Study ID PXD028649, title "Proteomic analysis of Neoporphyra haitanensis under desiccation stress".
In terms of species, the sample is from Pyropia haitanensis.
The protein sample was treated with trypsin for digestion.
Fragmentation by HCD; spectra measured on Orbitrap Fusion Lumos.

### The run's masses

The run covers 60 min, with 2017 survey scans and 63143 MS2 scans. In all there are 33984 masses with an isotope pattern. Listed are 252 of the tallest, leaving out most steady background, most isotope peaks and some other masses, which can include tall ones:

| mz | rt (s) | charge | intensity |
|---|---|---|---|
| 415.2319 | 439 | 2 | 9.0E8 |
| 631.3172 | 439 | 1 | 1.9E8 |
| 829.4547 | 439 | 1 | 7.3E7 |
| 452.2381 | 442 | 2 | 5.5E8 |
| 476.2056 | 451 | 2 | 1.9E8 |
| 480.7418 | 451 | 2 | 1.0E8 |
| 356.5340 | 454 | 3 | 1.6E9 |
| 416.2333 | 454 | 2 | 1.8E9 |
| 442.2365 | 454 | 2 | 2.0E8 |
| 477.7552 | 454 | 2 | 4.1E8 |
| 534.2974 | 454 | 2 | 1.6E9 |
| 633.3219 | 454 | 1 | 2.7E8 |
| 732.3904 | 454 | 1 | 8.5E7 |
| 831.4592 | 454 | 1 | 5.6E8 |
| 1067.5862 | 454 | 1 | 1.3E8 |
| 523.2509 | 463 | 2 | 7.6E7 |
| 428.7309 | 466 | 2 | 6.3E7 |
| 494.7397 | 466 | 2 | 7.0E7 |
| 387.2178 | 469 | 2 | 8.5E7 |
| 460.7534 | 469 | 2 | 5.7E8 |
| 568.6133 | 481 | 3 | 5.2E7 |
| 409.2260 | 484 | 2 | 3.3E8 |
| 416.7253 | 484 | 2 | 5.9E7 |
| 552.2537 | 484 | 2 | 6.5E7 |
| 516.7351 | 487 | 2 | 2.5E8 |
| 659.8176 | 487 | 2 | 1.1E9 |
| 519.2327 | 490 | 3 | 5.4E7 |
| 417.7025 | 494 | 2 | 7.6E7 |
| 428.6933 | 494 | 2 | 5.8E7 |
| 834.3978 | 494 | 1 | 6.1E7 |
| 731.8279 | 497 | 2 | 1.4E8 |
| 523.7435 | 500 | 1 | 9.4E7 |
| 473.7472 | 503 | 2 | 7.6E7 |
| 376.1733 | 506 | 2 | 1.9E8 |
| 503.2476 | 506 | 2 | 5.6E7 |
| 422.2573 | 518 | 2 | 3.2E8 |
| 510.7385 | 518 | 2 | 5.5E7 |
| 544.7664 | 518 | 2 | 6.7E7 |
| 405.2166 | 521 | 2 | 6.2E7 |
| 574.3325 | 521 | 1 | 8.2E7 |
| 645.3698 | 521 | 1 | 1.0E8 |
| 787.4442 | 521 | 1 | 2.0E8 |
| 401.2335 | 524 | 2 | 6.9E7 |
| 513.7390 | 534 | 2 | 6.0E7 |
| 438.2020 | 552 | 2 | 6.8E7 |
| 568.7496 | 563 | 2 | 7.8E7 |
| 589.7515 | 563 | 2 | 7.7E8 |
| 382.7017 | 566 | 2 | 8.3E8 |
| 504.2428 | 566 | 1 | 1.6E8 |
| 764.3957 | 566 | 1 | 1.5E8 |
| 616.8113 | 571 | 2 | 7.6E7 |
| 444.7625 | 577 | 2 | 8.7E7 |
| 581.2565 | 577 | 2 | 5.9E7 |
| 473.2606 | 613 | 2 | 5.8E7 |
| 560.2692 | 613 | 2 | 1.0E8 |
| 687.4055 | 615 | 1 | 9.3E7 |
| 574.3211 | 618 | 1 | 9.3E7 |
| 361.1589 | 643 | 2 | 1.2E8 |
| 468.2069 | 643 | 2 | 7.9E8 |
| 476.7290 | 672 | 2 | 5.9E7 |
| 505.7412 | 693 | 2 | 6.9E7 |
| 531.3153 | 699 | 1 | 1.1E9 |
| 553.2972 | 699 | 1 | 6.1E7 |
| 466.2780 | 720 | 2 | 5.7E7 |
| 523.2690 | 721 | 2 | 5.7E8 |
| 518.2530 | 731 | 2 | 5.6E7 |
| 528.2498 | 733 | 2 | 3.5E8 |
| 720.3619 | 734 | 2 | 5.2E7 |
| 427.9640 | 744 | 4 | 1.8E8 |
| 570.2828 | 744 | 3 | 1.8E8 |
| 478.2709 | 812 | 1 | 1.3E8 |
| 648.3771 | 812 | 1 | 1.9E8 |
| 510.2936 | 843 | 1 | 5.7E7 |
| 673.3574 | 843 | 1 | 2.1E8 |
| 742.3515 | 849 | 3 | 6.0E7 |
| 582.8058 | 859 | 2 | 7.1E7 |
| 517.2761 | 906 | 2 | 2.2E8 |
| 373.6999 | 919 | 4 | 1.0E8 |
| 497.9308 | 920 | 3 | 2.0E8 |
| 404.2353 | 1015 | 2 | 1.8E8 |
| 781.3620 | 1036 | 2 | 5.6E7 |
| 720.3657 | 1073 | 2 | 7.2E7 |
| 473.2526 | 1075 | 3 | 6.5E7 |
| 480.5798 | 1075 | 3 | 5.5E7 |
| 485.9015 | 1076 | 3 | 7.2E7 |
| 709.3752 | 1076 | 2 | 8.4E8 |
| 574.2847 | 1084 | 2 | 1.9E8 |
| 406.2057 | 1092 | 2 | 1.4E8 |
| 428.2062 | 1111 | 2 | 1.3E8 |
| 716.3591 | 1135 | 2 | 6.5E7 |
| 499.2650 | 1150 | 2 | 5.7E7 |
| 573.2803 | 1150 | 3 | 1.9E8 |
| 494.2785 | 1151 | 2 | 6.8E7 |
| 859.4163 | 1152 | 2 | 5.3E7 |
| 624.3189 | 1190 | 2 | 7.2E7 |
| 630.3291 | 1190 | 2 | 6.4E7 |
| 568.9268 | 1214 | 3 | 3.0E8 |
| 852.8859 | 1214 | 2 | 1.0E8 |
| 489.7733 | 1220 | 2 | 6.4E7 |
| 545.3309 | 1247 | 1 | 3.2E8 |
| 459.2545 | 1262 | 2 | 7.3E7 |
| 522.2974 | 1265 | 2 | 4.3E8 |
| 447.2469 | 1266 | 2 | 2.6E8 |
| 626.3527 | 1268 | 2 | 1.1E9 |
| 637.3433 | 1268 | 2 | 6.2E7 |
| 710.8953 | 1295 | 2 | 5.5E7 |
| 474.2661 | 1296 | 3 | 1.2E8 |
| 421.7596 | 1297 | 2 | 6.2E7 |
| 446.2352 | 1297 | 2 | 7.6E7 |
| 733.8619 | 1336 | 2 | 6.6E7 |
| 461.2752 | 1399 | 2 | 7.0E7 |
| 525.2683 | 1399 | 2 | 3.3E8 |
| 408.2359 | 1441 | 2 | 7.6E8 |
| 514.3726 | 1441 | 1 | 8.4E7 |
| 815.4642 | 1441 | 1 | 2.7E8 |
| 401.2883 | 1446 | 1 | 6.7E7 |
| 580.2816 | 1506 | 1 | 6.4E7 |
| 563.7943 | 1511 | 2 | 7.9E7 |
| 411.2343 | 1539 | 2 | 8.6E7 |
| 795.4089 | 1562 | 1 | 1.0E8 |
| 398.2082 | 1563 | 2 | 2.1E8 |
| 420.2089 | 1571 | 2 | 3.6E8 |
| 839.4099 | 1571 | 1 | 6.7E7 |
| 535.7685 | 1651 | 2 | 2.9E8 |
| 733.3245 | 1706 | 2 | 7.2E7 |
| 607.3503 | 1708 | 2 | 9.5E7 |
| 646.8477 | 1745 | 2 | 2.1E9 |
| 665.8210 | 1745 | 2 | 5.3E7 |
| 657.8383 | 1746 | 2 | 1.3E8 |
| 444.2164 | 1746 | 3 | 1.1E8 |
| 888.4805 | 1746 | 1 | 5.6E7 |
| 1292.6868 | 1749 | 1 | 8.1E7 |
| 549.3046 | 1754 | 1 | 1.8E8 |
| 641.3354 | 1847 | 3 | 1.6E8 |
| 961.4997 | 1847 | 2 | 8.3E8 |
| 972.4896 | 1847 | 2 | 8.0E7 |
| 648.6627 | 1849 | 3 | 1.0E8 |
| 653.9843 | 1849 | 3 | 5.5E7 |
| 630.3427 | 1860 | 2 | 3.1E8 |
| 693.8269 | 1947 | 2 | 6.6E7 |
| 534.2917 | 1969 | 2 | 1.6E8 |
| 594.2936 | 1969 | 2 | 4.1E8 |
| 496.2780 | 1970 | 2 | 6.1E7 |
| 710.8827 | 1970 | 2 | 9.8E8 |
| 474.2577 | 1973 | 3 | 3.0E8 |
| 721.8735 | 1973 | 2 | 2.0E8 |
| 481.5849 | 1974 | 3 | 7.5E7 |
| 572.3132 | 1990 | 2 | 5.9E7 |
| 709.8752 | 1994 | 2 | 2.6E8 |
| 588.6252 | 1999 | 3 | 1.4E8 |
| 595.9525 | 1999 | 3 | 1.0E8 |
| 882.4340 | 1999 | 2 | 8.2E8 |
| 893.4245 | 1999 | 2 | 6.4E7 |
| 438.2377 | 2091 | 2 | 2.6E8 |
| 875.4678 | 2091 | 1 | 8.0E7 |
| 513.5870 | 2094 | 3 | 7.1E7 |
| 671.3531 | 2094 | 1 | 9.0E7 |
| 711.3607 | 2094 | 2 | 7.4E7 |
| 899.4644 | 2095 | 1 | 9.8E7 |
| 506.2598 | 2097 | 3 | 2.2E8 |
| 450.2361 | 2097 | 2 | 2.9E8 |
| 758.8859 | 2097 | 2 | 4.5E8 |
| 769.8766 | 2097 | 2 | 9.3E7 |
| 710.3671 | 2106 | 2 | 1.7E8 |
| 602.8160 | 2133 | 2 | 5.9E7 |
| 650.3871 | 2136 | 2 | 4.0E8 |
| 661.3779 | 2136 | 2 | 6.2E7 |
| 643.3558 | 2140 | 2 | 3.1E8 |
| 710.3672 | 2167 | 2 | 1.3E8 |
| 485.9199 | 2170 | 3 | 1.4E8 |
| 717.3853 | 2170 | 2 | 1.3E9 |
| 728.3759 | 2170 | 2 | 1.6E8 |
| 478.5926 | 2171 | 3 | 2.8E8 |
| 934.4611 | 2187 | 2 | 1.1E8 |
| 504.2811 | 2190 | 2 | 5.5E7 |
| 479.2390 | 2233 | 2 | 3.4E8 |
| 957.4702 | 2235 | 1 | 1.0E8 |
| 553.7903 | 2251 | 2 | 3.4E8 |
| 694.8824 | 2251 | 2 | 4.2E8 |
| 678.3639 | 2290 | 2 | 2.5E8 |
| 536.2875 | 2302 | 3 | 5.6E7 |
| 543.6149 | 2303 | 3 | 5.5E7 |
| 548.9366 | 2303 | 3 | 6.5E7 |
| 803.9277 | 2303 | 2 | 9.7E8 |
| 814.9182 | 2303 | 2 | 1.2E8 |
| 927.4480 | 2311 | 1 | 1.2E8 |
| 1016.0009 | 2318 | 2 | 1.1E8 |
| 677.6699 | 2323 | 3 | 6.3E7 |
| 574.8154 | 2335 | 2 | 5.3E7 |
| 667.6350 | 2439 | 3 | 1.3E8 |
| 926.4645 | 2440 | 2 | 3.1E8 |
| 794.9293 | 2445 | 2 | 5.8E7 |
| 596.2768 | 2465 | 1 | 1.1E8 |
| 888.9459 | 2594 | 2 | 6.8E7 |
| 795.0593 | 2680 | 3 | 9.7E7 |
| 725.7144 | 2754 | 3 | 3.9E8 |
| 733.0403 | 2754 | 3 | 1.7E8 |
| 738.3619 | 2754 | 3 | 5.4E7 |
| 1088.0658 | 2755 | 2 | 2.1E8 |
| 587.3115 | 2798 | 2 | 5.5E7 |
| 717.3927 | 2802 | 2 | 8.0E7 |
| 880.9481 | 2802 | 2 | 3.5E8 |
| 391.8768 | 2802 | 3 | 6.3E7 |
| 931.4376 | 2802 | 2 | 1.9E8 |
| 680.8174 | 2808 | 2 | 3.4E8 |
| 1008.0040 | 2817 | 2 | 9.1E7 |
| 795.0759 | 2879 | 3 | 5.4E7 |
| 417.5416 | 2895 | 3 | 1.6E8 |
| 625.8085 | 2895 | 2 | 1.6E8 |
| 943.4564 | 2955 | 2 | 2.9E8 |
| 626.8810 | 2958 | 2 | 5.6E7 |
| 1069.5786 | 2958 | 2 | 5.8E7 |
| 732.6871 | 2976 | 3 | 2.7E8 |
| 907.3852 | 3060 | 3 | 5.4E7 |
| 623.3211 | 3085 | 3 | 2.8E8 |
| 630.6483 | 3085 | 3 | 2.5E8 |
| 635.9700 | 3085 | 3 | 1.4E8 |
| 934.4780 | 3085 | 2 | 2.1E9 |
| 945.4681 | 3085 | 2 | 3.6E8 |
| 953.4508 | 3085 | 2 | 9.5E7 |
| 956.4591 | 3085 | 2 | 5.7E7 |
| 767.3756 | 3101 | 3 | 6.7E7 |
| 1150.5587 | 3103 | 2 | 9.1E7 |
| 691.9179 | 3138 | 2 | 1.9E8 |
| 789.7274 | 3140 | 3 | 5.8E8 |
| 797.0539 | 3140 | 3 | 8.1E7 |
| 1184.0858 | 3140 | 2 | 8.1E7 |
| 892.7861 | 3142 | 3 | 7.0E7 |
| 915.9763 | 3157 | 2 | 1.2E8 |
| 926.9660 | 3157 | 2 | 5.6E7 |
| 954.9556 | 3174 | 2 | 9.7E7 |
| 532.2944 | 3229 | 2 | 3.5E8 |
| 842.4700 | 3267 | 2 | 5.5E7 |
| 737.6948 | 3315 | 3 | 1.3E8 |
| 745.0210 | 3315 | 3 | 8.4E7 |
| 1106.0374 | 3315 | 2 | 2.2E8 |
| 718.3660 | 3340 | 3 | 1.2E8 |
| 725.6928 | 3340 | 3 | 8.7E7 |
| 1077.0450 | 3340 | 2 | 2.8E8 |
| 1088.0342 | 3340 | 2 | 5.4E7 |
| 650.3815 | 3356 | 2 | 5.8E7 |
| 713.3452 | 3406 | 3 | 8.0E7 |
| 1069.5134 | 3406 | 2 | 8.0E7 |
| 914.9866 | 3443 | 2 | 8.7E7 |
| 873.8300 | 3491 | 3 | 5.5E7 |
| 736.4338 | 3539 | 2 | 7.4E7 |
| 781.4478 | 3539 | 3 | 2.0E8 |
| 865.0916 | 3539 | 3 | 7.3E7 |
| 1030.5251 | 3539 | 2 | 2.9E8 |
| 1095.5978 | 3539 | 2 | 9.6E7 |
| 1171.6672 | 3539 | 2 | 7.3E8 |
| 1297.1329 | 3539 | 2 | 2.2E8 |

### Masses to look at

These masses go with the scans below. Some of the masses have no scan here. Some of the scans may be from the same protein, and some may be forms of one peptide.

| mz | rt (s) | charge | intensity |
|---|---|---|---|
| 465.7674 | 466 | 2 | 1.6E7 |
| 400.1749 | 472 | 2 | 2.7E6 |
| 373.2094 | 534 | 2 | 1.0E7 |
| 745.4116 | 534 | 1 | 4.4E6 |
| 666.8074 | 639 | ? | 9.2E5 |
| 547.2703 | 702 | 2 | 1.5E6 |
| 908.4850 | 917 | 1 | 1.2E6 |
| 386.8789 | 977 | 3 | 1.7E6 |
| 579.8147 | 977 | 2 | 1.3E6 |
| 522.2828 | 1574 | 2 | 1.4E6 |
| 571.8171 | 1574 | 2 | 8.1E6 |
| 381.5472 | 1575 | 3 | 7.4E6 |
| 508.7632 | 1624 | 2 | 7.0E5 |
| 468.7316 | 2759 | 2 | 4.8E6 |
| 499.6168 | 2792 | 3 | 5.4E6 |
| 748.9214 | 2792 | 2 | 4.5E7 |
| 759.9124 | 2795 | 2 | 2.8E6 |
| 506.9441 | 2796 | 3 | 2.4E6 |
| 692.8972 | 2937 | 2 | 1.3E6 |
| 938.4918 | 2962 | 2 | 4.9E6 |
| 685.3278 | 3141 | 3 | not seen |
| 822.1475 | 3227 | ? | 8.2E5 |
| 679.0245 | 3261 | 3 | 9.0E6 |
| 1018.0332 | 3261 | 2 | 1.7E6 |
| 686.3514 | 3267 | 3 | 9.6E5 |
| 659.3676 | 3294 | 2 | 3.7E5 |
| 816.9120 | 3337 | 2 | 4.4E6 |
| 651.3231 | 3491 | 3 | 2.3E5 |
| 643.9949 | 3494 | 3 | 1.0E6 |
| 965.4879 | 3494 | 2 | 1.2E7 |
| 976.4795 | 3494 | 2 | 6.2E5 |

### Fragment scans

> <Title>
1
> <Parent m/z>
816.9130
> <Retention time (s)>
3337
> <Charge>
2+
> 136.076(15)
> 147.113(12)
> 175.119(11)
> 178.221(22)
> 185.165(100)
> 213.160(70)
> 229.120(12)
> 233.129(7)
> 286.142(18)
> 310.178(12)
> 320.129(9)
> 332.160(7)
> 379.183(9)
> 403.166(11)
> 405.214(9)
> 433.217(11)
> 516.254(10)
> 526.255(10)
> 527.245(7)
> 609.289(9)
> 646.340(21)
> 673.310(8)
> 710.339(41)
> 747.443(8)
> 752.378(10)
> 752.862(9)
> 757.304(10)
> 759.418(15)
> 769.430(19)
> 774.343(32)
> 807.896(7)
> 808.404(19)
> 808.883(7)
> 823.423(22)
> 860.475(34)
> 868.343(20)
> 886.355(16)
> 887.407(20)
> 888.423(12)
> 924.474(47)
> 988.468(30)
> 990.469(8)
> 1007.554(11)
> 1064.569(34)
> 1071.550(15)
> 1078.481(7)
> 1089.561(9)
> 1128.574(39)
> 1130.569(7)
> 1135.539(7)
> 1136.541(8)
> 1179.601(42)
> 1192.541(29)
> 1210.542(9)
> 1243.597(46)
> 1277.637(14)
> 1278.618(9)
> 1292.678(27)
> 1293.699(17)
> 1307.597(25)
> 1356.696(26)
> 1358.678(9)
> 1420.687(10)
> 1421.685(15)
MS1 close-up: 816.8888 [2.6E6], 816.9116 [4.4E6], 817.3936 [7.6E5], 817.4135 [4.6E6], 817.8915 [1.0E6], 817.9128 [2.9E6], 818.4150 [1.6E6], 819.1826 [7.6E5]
Peptide: LVIDGFTITM(+15.99)FGM(+15.99)R [0.99]
Source protein: Uncharacterized protein (I4F81_010536, A0ACC3CDJ6, Pyropia yezoensis)
Fragment matches:
mz,ion
175.119,y1
185.165,a2
213.160,b2
286.142,internal IDG
320.129,internal DGF
379.183,y3
526.255,y4
609.289,y5-CH4SO
710.339,y6-CH4SO
757.304,y6-NH3
774.343,y6
807.896,p-H2O++
808.404,p-NH3++
823.423,y7-CH4SO
887.407,y7
924.474,y8-CH4SO
988.468,y8
1089.561,b10-H2O
1135.539,y9
1136.541,y9 iso1
1192.541,y10
1243.597,y11-CH4SO
1307.597,y11
1420.687,y12
1421.685,y12 iso1

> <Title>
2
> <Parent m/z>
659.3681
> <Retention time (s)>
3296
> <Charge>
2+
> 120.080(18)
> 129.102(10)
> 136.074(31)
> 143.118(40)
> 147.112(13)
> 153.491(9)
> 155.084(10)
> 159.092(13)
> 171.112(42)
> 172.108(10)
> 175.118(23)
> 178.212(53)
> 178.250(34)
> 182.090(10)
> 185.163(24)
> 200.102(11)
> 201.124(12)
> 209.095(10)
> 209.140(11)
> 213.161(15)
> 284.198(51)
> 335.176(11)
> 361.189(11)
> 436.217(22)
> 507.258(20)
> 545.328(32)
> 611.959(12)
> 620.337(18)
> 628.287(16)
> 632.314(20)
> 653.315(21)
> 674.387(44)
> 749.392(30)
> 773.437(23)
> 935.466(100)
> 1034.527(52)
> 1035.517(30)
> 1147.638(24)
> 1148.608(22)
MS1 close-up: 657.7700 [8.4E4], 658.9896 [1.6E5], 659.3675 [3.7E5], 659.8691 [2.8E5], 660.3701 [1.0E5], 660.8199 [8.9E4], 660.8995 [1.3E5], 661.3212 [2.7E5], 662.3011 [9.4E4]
Peptide: AVIVWEIATGMK [0.99]
Source protein: Uncharacterized protein (I4F81_003350, A0ACC3BS89, Pyropia yezoensis)
Fragment matches:
mz,ion
129.102,y1-H2O
143.118,a2
147.112,y1
159.092,immonium W
171.112,b2
284.198,b3
335.176,y3
436.217,y4
507.258,y5
620.337,y6
749.392,y7
935.466,y8
1034.527,y9
1147.638,y10

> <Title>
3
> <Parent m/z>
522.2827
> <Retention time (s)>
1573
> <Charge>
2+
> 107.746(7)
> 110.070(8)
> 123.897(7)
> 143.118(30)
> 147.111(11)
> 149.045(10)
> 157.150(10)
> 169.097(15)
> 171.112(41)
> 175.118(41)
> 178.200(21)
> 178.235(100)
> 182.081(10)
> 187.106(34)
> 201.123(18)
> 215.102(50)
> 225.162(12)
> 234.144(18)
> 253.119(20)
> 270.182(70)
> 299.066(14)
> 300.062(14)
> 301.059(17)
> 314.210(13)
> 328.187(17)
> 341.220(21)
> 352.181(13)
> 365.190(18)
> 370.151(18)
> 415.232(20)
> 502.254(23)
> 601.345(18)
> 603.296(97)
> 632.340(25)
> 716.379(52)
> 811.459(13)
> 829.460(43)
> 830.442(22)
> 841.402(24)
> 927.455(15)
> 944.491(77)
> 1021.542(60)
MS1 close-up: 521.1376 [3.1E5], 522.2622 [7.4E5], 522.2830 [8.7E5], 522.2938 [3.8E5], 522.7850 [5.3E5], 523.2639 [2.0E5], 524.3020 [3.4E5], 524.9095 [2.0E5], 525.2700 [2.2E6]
Peptide: VDLITHMSK [0.99]
Source protein: Uncharacterized protein (I4F81_010536, A0ACC3CDJ6, Pyropia yezoensis)
Fragment matches:
mz,ion
110.070,immonium H
147.111,y1
187.106,a2
215.102,b2
234.144,y2
328.187,b3
365.190,y3
415.232,y7++
502.254,y4
603.296,y5
716.379,y6
811.459,y7-H2O
829.460,y7
927.455,y8-NH3
944.491,y8

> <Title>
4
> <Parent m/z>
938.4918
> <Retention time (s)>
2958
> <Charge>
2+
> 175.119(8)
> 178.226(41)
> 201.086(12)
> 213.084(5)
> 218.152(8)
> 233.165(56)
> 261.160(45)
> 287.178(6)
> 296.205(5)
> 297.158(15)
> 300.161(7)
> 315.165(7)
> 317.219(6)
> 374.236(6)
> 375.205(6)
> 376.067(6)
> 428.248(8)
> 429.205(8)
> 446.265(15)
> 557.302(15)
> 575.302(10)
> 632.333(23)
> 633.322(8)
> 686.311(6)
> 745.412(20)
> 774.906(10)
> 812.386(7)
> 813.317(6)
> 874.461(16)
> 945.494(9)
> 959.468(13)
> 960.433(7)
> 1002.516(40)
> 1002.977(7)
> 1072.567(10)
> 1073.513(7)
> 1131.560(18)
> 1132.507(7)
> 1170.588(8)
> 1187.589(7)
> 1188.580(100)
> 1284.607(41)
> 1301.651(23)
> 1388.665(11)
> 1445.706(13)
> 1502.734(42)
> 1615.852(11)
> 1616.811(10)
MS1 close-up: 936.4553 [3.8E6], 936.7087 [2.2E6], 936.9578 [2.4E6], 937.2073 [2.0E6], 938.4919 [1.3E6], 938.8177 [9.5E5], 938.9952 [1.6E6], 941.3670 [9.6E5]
Peptide: IFLGGSIGEGAELGEEVAK [0.99]
Source protein: Ferredoxin--nitrite reductase, chloroplastic (NiR, A0AAT9H848, Pyropia yezoensis)
Fragment matches:
mz,ion
201.086,internal AE
218.152,y2
233.165,a2
261.160,b2
315.165,internal LGGS
317.219,y3
375.205,internal FLGG
428.248,y4-H2O
446.265,y4
557.302,b6-H2O
575.302,y5
632.333,y6
745.412,b8
874.461,b9
945.494,y9
1002.516,b11
1131.560,b12
1188.580,y12
1284.607,y13-NH3
1301.651,b14
1388.665,y14
1445.706,y15
1502.734,y16

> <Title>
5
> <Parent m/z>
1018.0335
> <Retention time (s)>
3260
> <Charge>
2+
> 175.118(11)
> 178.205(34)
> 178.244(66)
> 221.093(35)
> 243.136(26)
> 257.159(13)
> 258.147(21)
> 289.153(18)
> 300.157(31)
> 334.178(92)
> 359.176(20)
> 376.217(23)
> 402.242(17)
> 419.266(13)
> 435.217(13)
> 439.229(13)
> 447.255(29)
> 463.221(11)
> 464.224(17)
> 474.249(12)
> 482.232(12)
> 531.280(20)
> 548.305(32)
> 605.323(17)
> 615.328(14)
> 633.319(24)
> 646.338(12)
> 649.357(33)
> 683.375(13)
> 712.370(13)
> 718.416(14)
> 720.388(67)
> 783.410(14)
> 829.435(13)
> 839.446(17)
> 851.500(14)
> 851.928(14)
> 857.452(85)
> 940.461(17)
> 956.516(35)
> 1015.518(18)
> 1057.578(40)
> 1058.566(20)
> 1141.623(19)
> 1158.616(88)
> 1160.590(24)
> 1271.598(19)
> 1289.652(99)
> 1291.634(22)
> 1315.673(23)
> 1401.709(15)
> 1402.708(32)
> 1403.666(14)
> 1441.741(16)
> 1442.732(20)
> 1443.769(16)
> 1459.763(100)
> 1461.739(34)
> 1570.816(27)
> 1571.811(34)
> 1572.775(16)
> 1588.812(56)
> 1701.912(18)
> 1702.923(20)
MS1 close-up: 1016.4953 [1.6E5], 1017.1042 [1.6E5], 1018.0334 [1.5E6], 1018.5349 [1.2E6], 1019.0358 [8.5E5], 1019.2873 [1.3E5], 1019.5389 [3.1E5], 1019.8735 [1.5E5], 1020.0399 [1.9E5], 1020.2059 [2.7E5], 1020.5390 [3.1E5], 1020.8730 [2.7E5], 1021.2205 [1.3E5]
Peptide: YGILEGLMTTVHATTATQK [0.99]
Source protein: Uncharacterized protein (I4F81_010536, A0ACC3CDJ6, Pyropia yezoensis)
Fragment matches:
mz,ion
221.093,b2
243.136,internal LE
257.159,y2-H2O
258.147,y2-NH3
300.157,internal LEG
334.178,b3
376.217,y3
419.266,a4
439.229,internal TTVH
447.255,b4
531.280,y5-NH3
548.305,y5
633.319,b6
649.357,y6
720.388,y7
839.446,y8-H2O
857.452,y8
956.516,y9
1057.578,y10
1158.616,y11
1160.590,b11-H2O
1289.652,y12
1315.673,b12
1441.741,y14-H2O
1442.732,y14-NH3
1459.763,y14
1570.816,b15-H2O
1571.811,b15-H2O iso1
1588.812,b15
1701.912,y16
1702.923,y16 iso1

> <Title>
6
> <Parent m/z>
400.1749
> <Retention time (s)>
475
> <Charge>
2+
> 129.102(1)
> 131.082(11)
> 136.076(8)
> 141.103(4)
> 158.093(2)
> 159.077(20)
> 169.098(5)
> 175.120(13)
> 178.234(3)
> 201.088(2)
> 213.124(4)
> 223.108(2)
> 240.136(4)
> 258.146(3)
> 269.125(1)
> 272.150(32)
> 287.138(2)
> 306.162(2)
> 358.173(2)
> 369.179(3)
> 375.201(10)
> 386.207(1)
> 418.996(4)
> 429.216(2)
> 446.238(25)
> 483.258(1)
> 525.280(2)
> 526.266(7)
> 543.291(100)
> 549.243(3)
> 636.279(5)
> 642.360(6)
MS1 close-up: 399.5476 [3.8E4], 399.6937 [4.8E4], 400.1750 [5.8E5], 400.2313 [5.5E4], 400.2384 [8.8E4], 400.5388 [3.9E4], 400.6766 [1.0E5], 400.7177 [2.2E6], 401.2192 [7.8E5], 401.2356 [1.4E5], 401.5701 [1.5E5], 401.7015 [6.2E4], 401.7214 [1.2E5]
Peptide: YSGGEMR [0.90]
Source protein: Ferredoxin--nitrite reductase, chloroplastic (NiR, A0AAT9H848, Pyropia yezoensis)
Fragment matches:
mz,ion
136.076,immonium Y
158.093,y1-NH3
175.120,y1
223.108,a2
306.162,y2
549.243,y5
636.279,y6

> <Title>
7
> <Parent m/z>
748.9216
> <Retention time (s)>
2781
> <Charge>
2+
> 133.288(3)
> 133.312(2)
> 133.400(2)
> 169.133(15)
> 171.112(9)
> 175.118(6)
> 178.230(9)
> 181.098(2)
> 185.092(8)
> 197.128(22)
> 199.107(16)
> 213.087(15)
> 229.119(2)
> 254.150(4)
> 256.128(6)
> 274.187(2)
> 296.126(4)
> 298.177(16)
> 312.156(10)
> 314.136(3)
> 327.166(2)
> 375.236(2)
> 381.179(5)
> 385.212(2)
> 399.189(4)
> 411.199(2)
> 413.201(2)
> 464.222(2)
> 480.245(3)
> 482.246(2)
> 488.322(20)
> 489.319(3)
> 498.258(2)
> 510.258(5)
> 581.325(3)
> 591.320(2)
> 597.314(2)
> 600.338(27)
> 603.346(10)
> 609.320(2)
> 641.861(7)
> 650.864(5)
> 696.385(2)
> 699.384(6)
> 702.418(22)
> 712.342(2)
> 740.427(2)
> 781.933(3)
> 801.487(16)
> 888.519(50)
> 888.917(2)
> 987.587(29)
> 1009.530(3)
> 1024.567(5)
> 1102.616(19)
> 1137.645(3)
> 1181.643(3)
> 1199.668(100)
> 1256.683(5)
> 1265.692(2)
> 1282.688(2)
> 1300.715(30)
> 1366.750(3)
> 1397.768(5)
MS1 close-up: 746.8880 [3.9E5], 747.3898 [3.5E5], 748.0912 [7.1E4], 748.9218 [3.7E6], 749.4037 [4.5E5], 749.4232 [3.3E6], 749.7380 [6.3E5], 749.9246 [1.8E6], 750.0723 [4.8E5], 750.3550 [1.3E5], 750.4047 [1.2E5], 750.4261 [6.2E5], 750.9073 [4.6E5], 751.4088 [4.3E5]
Peptide: VPTPDVSVVDLTVR [0.99]
Source protein: Uncharacterized protein (I4F81_010536, A0ACC3CDJ6, Pyropia yezoensis)
Fragment matches:
mz,ion
169.133,a2
171.112,internal PT-CO
175.118,y1
181.098,internal PT-H2O
185.092,internal PD-CO
197.128,b2
199.107,internal PT
213.087,internal PD
229.119,internal DL
274.187,y2
296.126,internal TPD-H2O
298.177,b3
312.156,internal PDV
314.136,internal TPD
375.236,y3
399.189,internal PDVS
413.201,internal TPDV
488.322,y4
498.258,internal PDVSV
510.258,b5
591.320,b6-H2O
600.338,y11++
603.346,y5
609.320,b6
641.861,y12-H2O++
650.864,y12++
699.384,y13++
702.418,y6
801.487,y7
888.519,y8
987.587,y9
1009.530,b10
1102.616,y10
1181.643,y11-H2O
1199.668,y11
1282.688,y12-H2O
1300.715,y12
1397.768,y13

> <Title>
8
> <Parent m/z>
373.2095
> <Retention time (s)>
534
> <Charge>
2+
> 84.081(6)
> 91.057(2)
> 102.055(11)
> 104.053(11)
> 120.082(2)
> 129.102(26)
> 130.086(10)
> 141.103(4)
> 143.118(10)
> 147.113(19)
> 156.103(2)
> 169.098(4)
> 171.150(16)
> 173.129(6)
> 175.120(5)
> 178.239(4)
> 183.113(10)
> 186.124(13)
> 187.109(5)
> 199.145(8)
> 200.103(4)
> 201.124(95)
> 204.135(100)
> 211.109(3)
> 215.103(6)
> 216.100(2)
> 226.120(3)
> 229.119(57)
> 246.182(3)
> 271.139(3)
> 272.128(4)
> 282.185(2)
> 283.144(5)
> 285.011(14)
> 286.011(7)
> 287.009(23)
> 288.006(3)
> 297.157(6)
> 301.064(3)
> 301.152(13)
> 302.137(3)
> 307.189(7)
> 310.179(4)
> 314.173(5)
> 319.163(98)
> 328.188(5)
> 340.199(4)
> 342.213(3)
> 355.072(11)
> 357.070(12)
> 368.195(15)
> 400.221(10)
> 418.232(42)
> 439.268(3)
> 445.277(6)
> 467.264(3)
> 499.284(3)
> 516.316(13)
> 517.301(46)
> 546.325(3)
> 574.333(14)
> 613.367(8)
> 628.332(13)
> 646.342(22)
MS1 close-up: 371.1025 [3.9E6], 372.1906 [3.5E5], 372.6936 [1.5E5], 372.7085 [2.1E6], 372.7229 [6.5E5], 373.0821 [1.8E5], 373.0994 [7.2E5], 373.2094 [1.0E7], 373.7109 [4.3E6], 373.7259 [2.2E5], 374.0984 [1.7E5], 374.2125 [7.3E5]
Peptide: VEVVDGK [0.99]
Source protein: Uncharacterized protein (I4F81_010536, A0ACC3CDJ6, Pyropia yezoensis)
Fragment matches:
mz,ion
84.081,immonium K-NH3
102.055,immonium E
129.102,y1-H2O
130.086,y1-NH3
147.113,y1
171.150,internal VV-CO
186.124,y2-H2O
187.109,y2-NH3
199.145,internal VV
201.124,a2
204.135,y2
211.109,b2-H2O
215.103,internal VD
229.119,b2
272.128,internal VDG
301.152,y3-H2O
302.137,y3-NH3
310.179,b3-H2O
314.173,internal VVD
319.163,y3
328.188,b3
400.221,y4-H2O
418.232,y4
499.284,y5-H2O
517.301,y5
628.332,y6-H2O
646.342,y6

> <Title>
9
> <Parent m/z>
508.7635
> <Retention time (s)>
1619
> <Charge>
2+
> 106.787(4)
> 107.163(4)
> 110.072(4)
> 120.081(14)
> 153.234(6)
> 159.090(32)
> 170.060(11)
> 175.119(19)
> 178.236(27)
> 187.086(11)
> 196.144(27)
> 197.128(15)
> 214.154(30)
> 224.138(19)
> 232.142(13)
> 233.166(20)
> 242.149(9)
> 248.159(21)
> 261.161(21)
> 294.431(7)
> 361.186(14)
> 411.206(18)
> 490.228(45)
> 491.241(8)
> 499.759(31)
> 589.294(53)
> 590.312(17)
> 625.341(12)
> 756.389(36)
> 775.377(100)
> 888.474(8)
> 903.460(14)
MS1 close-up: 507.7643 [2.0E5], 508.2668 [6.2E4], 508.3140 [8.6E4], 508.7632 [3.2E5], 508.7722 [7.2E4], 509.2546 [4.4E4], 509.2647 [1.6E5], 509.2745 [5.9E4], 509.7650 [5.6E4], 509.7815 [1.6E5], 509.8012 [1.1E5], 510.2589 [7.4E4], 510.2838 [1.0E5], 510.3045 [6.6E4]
Peptide: QLWVEEGR [0.99]
Source protein: Large ribosomal subunit protein bL21c (rpl21, M9PRZ0, Pyropia haitanensis)
Fragment matches:
mz,ion
159.090,immonium W
175.119,y1
214.154,a2
224.138,b2-H2O
232.142,y2
242.149,b2
361.186,y3
411.206,b3-NH3
490.228,y4
499.759,p-H2O++
589.294,y5
775.377,y6
888.474,y7

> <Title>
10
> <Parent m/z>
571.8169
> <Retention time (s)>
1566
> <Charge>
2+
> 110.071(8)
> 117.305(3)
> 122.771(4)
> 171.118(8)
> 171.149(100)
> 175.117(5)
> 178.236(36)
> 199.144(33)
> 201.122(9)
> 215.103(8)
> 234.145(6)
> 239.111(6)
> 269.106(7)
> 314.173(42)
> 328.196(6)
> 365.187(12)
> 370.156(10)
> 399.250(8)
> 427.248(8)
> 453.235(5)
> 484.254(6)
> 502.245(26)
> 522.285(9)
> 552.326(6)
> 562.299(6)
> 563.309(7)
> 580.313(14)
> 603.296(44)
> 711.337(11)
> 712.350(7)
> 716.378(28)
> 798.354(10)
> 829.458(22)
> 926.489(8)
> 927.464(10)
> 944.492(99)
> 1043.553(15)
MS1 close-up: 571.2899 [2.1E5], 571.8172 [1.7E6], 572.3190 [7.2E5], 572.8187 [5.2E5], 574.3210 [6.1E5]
Relative to scan 3, the neutral mass is about 99.07 Da heavier. The two peak together, so the shorter may have broken off the longer in the ion source. Recurring here: that scan's y2, y3, y4, y5, y6, y7 and y8. Shifted by that mass: that scan's b2 to 314.173 (b3 here), b3 to 427.248 (b4 here).
Peptide: VVDLITHMSK [0.99]
Source protein: Uncharacterized protein (I4F81_010536, A0ACC3CDJ6, Pyropia yezoensis)
Fragment matches:
mz,ion
110.071,immonium H
171.149,a2
199.144,b2
215.103,internal VD
234.145,y2
269.106,internal HM
314.173,b3
365.187,y3
370.156,internal THM
427.248,b4
502.245,y4
522.285,y9++
563.309,p-NH3++
603.296,y5
716.378,y6
829.458,y7
926.489,y8-H2O
927.464,y8-NH3
944.492,y8
1043.553,y9

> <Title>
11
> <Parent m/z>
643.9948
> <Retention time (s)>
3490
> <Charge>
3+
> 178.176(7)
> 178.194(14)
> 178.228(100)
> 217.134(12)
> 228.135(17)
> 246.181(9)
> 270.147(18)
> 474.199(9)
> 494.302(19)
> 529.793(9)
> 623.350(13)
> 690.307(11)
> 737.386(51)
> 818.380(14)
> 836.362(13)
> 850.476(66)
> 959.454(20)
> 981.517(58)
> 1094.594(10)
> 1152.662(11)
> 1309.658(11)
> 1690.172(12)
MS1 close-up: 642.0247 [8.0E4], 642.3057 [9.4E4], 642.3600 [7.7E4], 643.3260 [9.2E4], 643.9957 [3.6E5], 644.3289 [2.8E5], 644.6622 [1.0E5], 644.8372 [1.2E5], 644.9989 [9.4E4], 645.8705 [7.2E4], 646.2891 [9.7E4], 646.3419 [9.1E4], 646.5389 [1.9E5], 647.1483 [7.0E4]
Peptide: SSIFDASAGIMLNETFVK [0.90]
Source protein: Uncharacterized protein (I4F81_010536, A0ACC3CDJ6, Pyropia yezoensis)
Fragment matches:
mz,ion
228.135,internal LN
246.181,y2
270.147,b3-H2O
494.302,y4
623.350,y5
690.307,b7-H2O
737.386,y6
818.380,b9-H2O
850.476,y7
981.517,y8
1094.594,y9
1309.658,y12

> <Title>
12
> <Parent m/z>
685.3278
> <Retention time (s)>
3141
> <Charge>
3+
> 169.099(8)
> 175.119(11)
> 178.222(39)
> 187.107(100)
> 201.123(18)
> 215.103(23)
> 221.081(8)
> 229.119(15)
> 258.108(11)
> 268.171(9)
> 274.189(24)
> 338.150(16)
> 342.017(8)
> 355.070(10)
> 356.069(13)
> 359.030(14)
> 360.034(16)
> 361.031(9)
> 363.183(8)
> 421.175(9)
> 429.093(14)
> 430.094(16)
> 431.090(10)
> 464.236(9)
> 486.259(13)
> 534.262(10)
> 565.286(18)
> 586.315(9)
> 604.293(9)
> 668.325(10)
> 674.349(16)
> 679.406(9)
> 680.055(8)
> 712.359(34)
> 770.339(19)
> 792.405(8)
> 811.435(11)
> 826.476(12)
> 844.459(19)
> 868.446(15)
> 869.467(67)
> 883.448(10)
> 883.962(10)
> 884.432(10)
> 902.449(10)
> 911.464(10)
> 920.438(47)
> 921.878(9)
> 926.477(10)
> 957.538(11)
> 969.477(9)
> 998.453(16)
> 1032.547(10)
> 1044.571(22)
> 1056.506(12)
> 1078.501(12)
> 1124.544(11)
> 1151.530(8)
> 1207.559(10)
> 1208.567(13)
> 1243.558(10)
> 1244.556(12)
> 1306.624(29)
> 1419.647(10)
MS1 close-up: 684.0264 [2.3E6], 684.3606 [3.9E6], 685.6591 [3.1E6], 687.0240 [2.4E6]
Peptide: DVGAEYIVESTGVFTTTDK plus a sodium ion in place of a proton (+21.982 Da), site not determined [0.90]
Source protein: Uncharacterized protein (I4F81_010536, A0ACC3CDJ6, Pyropia yezoensis)
Fragment matches:
mz,ion
187.107,a2
215.103,b2
258.108,internal GAE
363.183,y3
421.175,internal GAEY
464.236,y4
565.286,y5
712.359,y6
811.435,y7
868.446,y8
920.438,y17++
969.477,y9
998.453,b9
1056.506,y10
1207.559,y11
1208.567,y11 iso1
1243.558,b12
1244.556,b12 iso1
1306.624,y12

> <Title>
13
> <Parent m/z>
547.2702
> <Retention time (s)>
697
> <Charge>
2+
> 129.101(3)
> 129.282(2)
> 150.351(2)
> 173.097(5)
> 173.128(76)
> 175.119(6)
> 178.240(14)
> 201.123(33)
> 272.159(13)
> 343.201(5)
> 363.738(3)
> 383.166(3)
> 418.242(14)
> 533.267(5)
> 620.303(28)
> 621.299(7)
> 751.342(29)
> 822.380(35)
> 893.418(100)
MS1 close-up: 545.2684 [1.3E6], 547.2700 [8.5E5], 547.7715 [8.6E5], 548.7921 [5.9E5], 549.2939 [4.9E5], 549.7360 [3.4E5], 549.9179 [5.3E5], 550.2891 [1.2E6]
Peptide: LSAAAAPEAVR with a calcium ion in place of two protons (+37.947 Da); the site is not settled [0.40]
Source protein: Uncharacterized protein (I4F81_000534, A0ACC3BIY7, Pyropia yezoensis), if the peptide is right
Fragment matches:
mz,ion
173.128,a2
175.119,y1
201.123,b2
272.159,b3
343.201,b4
751.342,y7
822.380,y8
893.418,y9

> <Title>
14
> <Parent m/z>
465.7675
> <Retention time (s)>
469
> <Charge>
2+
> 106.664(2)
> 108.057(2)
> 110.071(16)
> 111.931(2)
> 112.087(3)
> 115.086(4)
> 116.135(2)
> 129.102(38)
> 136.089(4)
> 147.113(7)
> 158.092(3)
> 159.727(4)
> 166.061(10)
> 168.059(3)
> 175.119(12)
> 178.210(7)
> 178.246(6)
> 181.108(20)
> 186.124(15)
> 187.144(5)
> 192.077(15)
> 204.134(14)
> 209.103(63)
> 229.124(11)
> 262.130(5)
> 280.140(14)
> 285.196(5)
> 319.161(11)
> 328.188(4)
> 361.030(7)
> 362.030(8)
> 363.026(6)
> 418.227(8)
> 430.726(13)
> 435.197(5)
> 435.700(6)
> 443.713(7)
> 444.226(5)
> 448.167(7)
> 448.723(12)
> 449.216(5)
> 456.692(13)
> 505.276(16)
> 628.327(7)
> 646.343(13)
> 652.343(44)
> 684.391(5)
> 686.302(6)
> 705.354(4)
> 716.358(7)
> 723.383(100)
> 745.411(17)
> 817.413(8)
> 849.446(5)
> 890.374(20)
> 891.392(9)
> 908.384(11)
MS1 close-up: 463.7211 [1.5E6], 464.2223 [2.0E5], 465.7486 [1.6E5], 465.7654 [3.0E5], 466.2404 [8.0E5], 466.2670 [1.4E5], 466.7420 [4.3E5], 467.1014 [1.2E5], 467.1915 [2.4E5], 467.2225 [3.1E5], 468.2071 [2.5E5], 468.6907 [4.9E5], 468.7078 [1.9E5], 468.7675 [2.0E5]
Relative to scan 8, this peptide measures about 185.12 Da heavier. Shared peaks include that scan's y1, y2, y3, y4 and y6.
Peptide: GKVEVVDGK [0.90]
Source protein: Uncharacterized protein (I4F81_010536, A0ACC3CDJ6, Pyropia yezoensis)
Fragment matches:
mz,ion
129.102,y1-H2O
147.113,y1
186.124,b2
204.134,y2
285.196,b3
319.161,y3
418.227,y4
628.327,y6-H2O
646.343,y6
745.411,y7

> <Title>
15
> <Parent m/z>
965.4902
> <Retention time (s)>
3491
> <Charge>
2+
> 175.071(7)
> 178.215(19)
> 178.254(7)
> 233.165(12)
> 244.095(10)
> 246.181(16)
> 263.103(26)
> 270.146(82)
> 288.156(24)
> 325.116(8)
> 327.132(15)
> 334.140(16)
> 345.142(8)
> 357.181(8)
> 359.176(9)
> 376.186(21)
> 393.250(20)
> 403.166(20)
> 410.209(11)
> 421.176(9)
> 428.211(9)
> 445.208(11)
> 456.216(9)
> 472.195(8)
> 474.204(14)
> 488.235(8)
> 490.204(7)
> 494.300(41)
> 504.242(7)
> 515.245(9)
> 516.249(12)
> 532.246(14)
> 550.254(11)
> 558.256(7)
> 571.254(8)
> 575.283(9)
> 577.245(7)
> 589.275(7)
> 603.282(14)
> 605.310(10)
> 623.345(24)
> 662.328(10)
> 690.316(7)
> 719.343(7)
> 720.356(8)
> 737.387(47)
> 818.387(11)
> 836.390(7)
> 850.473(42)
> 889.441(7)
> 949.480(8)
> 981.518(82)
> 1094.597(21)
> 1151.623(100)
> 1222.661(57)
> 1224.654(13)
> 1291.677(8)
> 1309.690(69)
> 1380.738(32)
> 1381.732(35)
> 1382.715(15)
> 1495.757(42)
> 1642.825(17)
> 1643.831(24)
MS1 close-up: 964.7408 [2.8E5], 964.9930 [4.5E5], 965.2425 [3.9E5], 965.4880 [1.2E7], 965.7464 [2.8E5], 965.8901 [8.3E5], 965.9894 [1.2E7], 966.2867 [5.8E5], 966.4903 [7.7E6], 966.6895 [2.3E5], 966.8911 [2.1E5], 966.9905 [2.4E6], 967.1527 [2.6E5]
The same neutral mass as scan 11, in a different charge state and at about the same time. Shared peaks include scan 11's y2, y4, y5, y6, y7, y8 and y9.
Peptide: SSIFDASAGIMLNETFVK [0.99]
Source protein: Uncharacterized protein (I4F81_010536, A0ACC3CDJ6, Pyropia yezoensis)
Fragment matches:
mz,ion
175.071,b2
244.095,internal NE
246.181,y2
263.103,internal FD
270.146,b3-H2O
288.156,b3
327.132,internal NET-H2O
334.140,internal FDA
345.142,internal NET
357.181,internal LNE
359.176,internal MLN
393.250,y3
421.176,internal FDAS
494.300,y4
532.246,b5-H2O
550.254,b5
603.282,b6-H2O
623.345,y5
690.316,b7-H2O
720.356,y6-NH3
737.387,y6
836.390,b9
850.473,y7
949.480,b10
981.518,y8
1094.597,y9
1151.623,y10
1222.661,y11
1291.677,y12-H2O
1309.690,y12
1380.738,y13
1381.732,y13 iso1
1495.757,y14
1642.825,y15
1643.831,y15 iso1

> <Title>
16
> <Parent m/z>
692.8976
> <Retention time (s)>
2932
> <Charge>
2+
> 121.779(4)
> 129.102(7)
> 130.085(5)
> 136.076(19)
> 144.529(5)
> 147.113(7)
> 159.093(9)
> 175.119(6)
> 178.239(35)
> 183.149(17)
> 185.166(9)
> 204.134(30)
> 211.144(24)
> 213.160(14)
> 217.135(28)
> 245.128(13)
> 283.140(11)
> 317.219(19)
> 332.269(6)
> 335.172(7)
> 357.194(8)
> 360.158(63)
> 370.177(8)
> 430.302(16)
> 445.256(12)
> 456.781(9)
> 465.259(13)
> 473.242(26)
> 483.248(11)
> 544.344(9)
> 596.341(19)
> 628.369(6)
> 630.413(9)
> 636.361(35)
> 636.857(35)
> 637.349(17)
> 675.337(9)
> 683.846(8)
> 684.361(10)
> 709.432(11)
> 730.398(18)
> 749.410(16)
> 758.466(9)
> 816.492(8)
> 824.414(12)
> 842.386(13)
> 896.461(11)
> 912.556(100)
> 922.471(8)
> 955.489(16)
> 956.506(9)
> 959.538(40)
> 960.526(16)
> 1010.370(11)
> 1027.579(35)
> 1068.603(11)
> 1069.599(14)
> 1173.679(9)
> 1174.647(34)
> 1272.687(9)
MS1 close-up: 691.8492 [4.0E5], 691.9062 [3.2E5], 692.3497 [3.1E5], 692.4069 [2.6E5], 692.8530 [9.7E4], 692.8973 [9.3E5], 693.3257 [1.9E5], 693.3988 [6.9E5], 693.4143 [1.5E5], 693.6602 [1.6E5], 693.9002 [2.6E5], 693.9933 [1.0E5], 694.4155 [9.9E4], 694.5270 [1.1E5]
Peptide: IPFDPGQSIILGK [0.99]
Source protein: Large ribosomal subunit protein bL21c (rpl21, M9PRZ0, Pyropia haitanensis)
Fragment matches:
mz,ion
129.102,y1-H2O
130.085,y1-NH3
147.113,y1
183.149,a2
204.134,y2
211.144,b2
283.140,internal PGQ
317.219,y3
360.158,internal PFD
430.302,y4
456.781,y9++
473.242,b4
596.341,internal PGQSII
630.413,y6
636.361,y12++
636.857,y12++ iso1
912.556,y9
955.489,b9
1027.579,y10
1174.647,y11

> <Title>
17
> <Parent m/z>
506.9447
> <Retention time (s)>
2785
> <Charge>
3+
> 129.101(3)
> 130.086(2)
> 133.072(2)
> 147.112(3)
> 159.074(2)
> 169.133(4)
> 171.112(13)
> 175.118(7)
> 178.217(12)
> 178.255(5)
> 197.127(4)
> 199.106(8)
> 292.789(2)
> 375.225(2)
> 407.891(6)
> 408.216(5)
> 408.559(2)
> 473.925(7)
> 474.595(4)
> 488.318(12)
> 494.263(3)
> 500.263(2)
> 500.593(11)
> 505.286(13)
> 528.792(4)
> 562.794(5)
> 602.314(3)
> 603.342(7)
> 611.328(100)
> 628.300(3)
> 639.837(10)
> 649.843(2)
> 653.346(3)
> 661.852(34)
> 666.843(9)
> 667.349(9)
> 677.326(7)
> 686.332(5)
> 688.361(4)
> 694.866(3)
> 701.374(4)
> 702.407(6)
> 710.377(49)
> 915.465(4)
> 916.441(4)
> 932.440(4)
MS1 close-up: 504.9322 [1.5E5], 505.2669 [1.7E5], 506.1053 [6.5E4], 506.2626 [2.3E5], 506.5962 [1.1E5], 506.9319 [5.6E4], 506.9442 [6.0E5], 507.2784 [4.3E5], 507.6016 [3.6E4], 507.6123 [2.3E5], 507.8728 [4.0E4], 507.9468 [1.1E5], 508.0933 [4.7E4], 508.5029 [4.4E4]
Against scan 7, this peptide measures about 21.98 Da heavier. The peaks in common include that scan's b2, y1, y4, y5 and y6. Moved by the same mass, divided by the ion's charge: scan 7's y11++ to 611.328, y12++ to 661.852, y13++ to 710.377.
Peptide: VPTPDVSVVDLTVR and a sodium ion in place of a proton (+21.982 Da), position not fixed by the fragments [0.90]
Source protein: Uncharacterized protein (I4F81_010536, A0ACC3CDJ6, Pyropia yezoensis)
Fragment matches:
mz,ion
169.133,a2
171.112,internal PT-CO
175.118,y1
197.127,b2
199.106,internal PT
488.318,y4
562.794,y10++
602.314,y11-H2O++
603.342,y5
611.328,y11++
653.346,y12-NH3++
661.852,y12++
701.374,y13-H2O++
702.407,y6
710.377,y13++

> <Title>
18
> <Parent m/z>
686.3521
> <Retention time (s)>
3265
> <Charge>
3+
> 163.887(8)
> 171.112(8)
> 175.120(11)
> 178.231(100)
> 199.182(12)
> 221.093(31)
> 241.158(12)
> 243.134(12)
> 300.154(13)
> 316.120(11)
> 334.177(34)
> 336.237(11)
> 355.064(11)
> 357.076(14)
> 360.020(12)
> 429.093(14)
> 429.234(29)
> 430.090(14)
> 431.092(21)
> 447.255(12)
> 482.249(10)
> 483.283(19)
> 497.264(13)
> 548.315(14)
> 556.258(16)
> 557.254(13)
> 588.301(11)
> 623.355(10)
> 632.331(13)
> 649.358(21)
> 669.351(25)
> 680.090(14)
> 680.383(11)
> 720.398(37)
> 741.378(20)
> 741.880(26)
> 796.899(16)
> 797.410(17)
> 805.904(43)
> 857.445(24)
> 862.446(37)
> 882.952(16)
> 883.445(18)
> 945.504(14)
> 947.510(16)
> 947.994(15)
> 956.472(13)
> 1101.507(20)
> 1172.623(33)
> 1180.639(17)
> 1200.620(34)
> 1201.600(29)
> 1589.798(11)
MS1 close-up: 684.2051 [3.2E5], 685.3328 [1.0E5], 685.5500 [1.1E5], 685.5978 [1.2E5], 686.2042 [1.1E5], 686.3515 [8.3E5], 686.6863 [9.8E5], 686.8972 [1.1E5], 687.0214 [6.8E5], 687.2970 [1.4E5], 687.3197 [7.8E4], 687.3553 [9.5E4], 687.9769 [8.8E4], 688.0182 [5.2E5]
Peptide: YGILEGLMTTVHATTATQK with a sodium ion in place of a proton (+21.982 Da); the site is not settled [0.40]
Source protein: Uncharacterized protein (I4F81_010536, A0ACC3CDJ6, Pyropia yezoensis), if the peptide is right
Fragment matches:
mz,ion
221.093,b2
334.177,b3
429.234,y8++
447.255,b4
548.315,y5
632.331,y6-NH3
649.358,y6
720.398,y7
796.899,b15-H2O++
805.904,b15++
857.445,y8
862.446,y16++
882.952,b17-H2O++
947.510,y18++
1101.507,b10
1200.620,b11

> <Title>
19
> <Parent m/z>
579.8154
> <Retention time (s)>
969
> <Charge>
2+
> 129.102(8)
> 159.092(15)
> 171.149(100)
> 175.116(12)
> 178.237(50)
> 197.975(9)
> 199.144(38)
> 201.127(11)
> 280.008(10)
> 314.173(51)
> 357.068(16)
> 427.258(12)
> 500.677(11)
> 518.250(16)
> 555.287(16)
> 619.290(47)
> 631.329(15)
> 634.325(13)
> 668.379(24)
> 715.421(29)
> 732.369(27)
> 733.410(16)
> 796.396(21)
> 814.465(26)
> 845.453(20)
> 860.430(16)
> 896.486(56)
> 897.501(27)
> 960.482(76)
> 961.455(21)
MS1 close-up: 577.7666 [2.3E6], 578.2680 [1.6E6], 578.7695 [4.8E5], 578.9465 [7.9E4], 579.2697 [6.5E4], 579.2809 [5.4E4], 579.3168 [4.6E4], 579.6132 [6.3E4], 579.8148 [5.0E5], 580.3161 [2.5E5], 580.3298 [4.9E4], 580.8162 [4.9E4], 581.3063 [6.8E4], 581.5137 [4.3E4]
Against scan 10, this peptide measures about 16.00 Da heavier. The peaks in common include that scan's b2, b3 and b4. Shifted by that mass: that scan's y5 to 619.290, y6 to 732.369, y7 to 845.453, y8 to 960.482.
Peptide: VVDLITHM(+15.99)SK [0.90]
Source protein: Uncharacterized protein (I4F81_010536, A0ACC3CDJ6, Pyropia yezoensis)
Fragment matches:
mz,ion
129.102,y1-H2O
171.149,a2
199.144,b2
314.173,b3
427.258,b4
555.287,y5-CH4SO
619.290,y5
732.369,y6
845.453,y7
896.486,y8-CH4SO
960.482,y8

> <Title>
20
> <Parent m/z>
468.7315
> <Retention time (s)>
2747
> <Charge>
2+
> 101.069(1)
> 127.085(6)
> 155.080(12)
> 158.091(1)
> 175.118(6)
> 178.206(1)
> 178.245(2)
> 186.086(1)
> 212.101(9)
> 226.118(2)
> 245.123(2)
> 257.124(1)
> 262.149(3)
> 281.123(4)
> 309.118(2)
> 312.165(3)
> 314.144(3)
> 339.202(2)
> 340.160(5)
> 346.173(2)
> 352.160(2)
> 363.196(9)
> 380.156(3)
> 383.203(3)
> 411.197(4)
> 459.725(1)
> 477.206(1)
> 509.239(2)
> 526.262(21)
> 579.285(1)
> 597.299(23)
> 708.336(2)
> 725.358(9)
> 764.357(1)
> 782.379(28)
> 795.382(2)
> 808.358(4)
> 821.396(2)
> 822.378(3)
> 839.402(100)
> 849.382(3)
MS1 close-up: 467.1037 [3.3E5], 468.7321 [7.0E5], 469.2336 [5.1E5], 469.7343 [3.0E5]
Peptide: PGGGAYTASR [0.40] or PGGGYATASR [0.35]
These differ by one swap of neighbours.
Fragment matches (first sequence):
mz,ion
127.085,a2
155.080,b2
158.091,y1-NH3
175.118,y1
186.086,internal GGA
212.101,b3
245.123,y2-NH3
262.149,y2
312.165,a5
340.160,b5
411.197,y9-H2O++
459.725,p-H2O++
579.285,y5-H2O
597.299,y5
708.336,y7-NH3
725.358,y7
764.357,y8-H2O
782.379,y8
821.396,y9-H2O
822.378,y9-NH3
839.402,y9

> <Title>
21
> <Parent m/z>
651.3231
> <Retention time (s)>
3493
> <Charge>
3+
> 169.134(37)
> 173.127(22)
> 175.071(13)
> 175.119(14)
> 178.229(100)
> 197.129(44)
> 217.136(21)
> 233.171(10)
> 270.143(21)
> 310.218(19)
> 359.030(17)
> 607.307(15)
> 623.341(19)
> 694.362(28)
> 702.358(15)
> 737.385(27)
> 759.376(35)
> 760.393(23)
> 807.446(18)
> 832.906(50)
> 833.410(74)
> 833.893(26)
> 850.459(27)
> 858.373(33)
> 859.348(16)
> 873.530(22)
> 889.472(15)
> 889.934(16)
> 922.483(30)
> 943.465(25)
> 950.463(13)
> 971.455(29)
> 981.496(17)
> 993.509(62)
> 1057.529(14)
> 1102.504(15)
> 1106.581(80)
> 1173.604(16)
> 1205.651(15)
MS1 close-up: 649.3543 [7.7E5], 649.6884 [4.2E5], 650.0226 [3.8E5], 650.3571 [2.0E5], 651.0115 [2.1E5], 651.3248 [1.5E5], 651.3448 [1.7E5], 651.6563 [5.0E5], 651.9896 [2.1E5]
Compared with scan 15, the neutral mass is about 21.98 Da heavier. Recurring here: scan 15's b2, y5, y6, y7 and y8. Moved by the same mass: scan 15's b9 to 858.373, b10 to 971.455.
Peptide: SSIFDASAGIMLNETFVK and a sodium ion in place of a proton (+21.982 Da), position not fixed by the fragments [0.90]
Source protein: Uncharacterized protein (I4F81_010536, A0ACC3CDJ6, Pyropia yezoensis)
Fragment matches:
mz,ion
175.071,b2
197.129,y3++
270.143,b3-H2O
623.341,y5
737.385,y6
759.376,y14++
832.906,y15++
833.410,y15++ iso1
850.459,y7
858.373,b9
971.455,b10
981.496,y8
1102.504,b11

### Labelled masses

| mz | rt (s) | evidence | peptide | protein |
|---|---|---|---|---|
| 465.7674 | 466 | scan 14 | GKVEVVDGK | Uncharacterized protein (A0ACC3CDJ6) |
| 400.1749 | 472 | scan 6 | YSGGEMR | NiR |
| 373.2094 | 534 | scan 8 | VEVVDGK | Uncharacterized protein (A0ACC3CDJ6) |
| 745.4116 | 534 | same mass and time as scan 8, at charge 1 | VEVVDGK | Uncharacterized protein (A0ACC3CDJ6) |
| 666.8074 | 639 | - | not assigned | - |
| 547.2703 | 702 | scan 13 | LSAAAAPEAVR with a calcium ion in place of two protons (+37.947 Da) (unlocalised) (only a guess) | Uncharacterized protein (A0ACC3BIY7), if the peptide is right |
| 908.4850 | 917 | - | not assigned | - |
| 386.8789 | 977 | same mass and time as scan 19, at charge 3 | VVDLITHM(+15.99)SK | Uncharacterized protein (A0ACC3CDJ6) |
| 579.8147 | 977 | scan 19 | VVDLITHM(+15.99)SK | Uncharacterized protein (A0ACC3CDJ6) |
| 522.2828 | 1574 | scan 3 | VDLITHMSK | Uncharacterized protein (A0ACC3CDJ6) |
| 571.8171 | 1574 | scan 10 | VVDLITHMSK | Uncharacterized protein (A0ACC3CDJ6) |
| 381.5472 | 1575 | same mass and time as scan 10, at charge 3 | VVDLITHMSK | Uncharacterized protein (A0ACC3CDJ6) |
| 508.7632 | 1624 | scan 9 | QLWVEEGR | rpl21 |
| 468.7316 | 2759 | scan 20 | PGGGAYTASR (only a guess) | - |
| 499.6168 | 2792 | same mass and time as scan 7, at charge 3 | VPTPDVSVVDLTVR | Uncharacterized protein (A0ACC3CDJ6) |
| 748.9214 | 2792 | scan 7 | VPTPDVSVVDLTVR | Uncharacterized protein (A0ACC3CDJ6) |
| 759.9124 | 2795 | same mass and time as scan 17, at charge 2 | VPTPDVSVVDLTVR with a sodium ion in place of a proton (+21.982 Da); the site is not settled | Uncharacterized protein (A0ACC3CDJ6) |
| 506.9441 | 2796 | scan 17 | VPTPDVSVVDLTVR + a sodium ion in place of a proton (+21.982 Da) (site open) | Uncharacterized protein (A0ACC3CDJ6) |
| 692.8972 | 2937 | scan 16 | IPFDPGQSIILGK | rpl21 |
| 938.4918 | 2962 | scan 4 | IFLGGSIGEGAELGEEVAK | NiR |
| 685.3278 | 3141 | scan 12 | DVGAEYIVESTGVFTTTDK with a sodium ion in place of a proton (+21.982 Da) (unlocalised) | Uncharacterized protein (A0ACC3CDJ6) |
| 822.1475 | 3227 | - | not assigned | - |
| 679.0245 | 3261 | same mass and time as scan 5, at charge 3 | YGILEGLMTTVHATTATQK | Uncharacterized protein (A0ACC3CDJ6) |
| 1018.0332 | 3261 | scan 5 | YGILEGLMTTVHATTATQK | Uncharacterized protein (A0ACC3CDJ6) |
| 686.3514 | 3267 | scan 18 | YGILEGLMTTVHATTATQK + a sodium ion in place of a proton (+21.982 Da) (site open) (only a guess) | Uncharacterized protein (A0ACC3CDJ6), if the peptide is right |
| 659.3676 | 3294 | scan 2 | AVIVWEIATGMK | Uncharacterized protein (A0ACC3BS89) |
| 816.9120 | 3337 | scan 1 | LVIDGFTITM(+15.99)FGM(+15.99)R | Uncharacterized protein (A0ACC3CDJ6) |
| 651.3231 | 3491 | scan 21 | SSIFDASAGIMLNETFVK with a sodium ion in place of a proton (+21.982 Da); the site is not settled | Uncharacterized protein (A0ACC3CDJ6) |
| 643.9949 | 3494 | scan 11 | SSIFDASAGIMLNETFVK | Uncharacterized protein (A0ACC3CDJ6) |
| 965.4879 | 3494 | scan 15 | SSIFDASAGIMLNETFVK | Uncharacterized protein (A0ACC3CDJ6) |
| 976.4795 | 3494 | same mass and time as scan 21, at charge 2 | SSIFDASAGIMLNETFVK with a sodium ion in place of a proton (+21.982 Da); the site is not settled | Uncharacterized protein (A0ACC3CDJ6) |

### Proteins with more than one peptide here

- Scans 1, 3, 5, 7, 8, 10, 11, 12, 14, 15, 17, 19 and 21: 9 peptides of Uncharacterized protein (I4F81_010536, A0ACC3CDJ6, Pyropia yezoensis). These scans cover residues 57-79, 88-106, 167-185, 234-247, 291-308 and 323-332 of its 336 residues. Scan 18 may belong here too.
- Scans 4 and 6: 2 peptides of Ferredoxin--nitrite reductase, chloroplastic (NiR, A0AAT9H848, Pyropia yezoensis). These scans cover residues 432-438 and 553-571 of its 598 residues.
- Scans 9 and 16: 2 peptides of Large ribosomal subunit protein bL21c (rpl21, M9PRZ0, Pyropia haitanensis). These scans cover residues 12-19 and 26-38 of its 104 residues.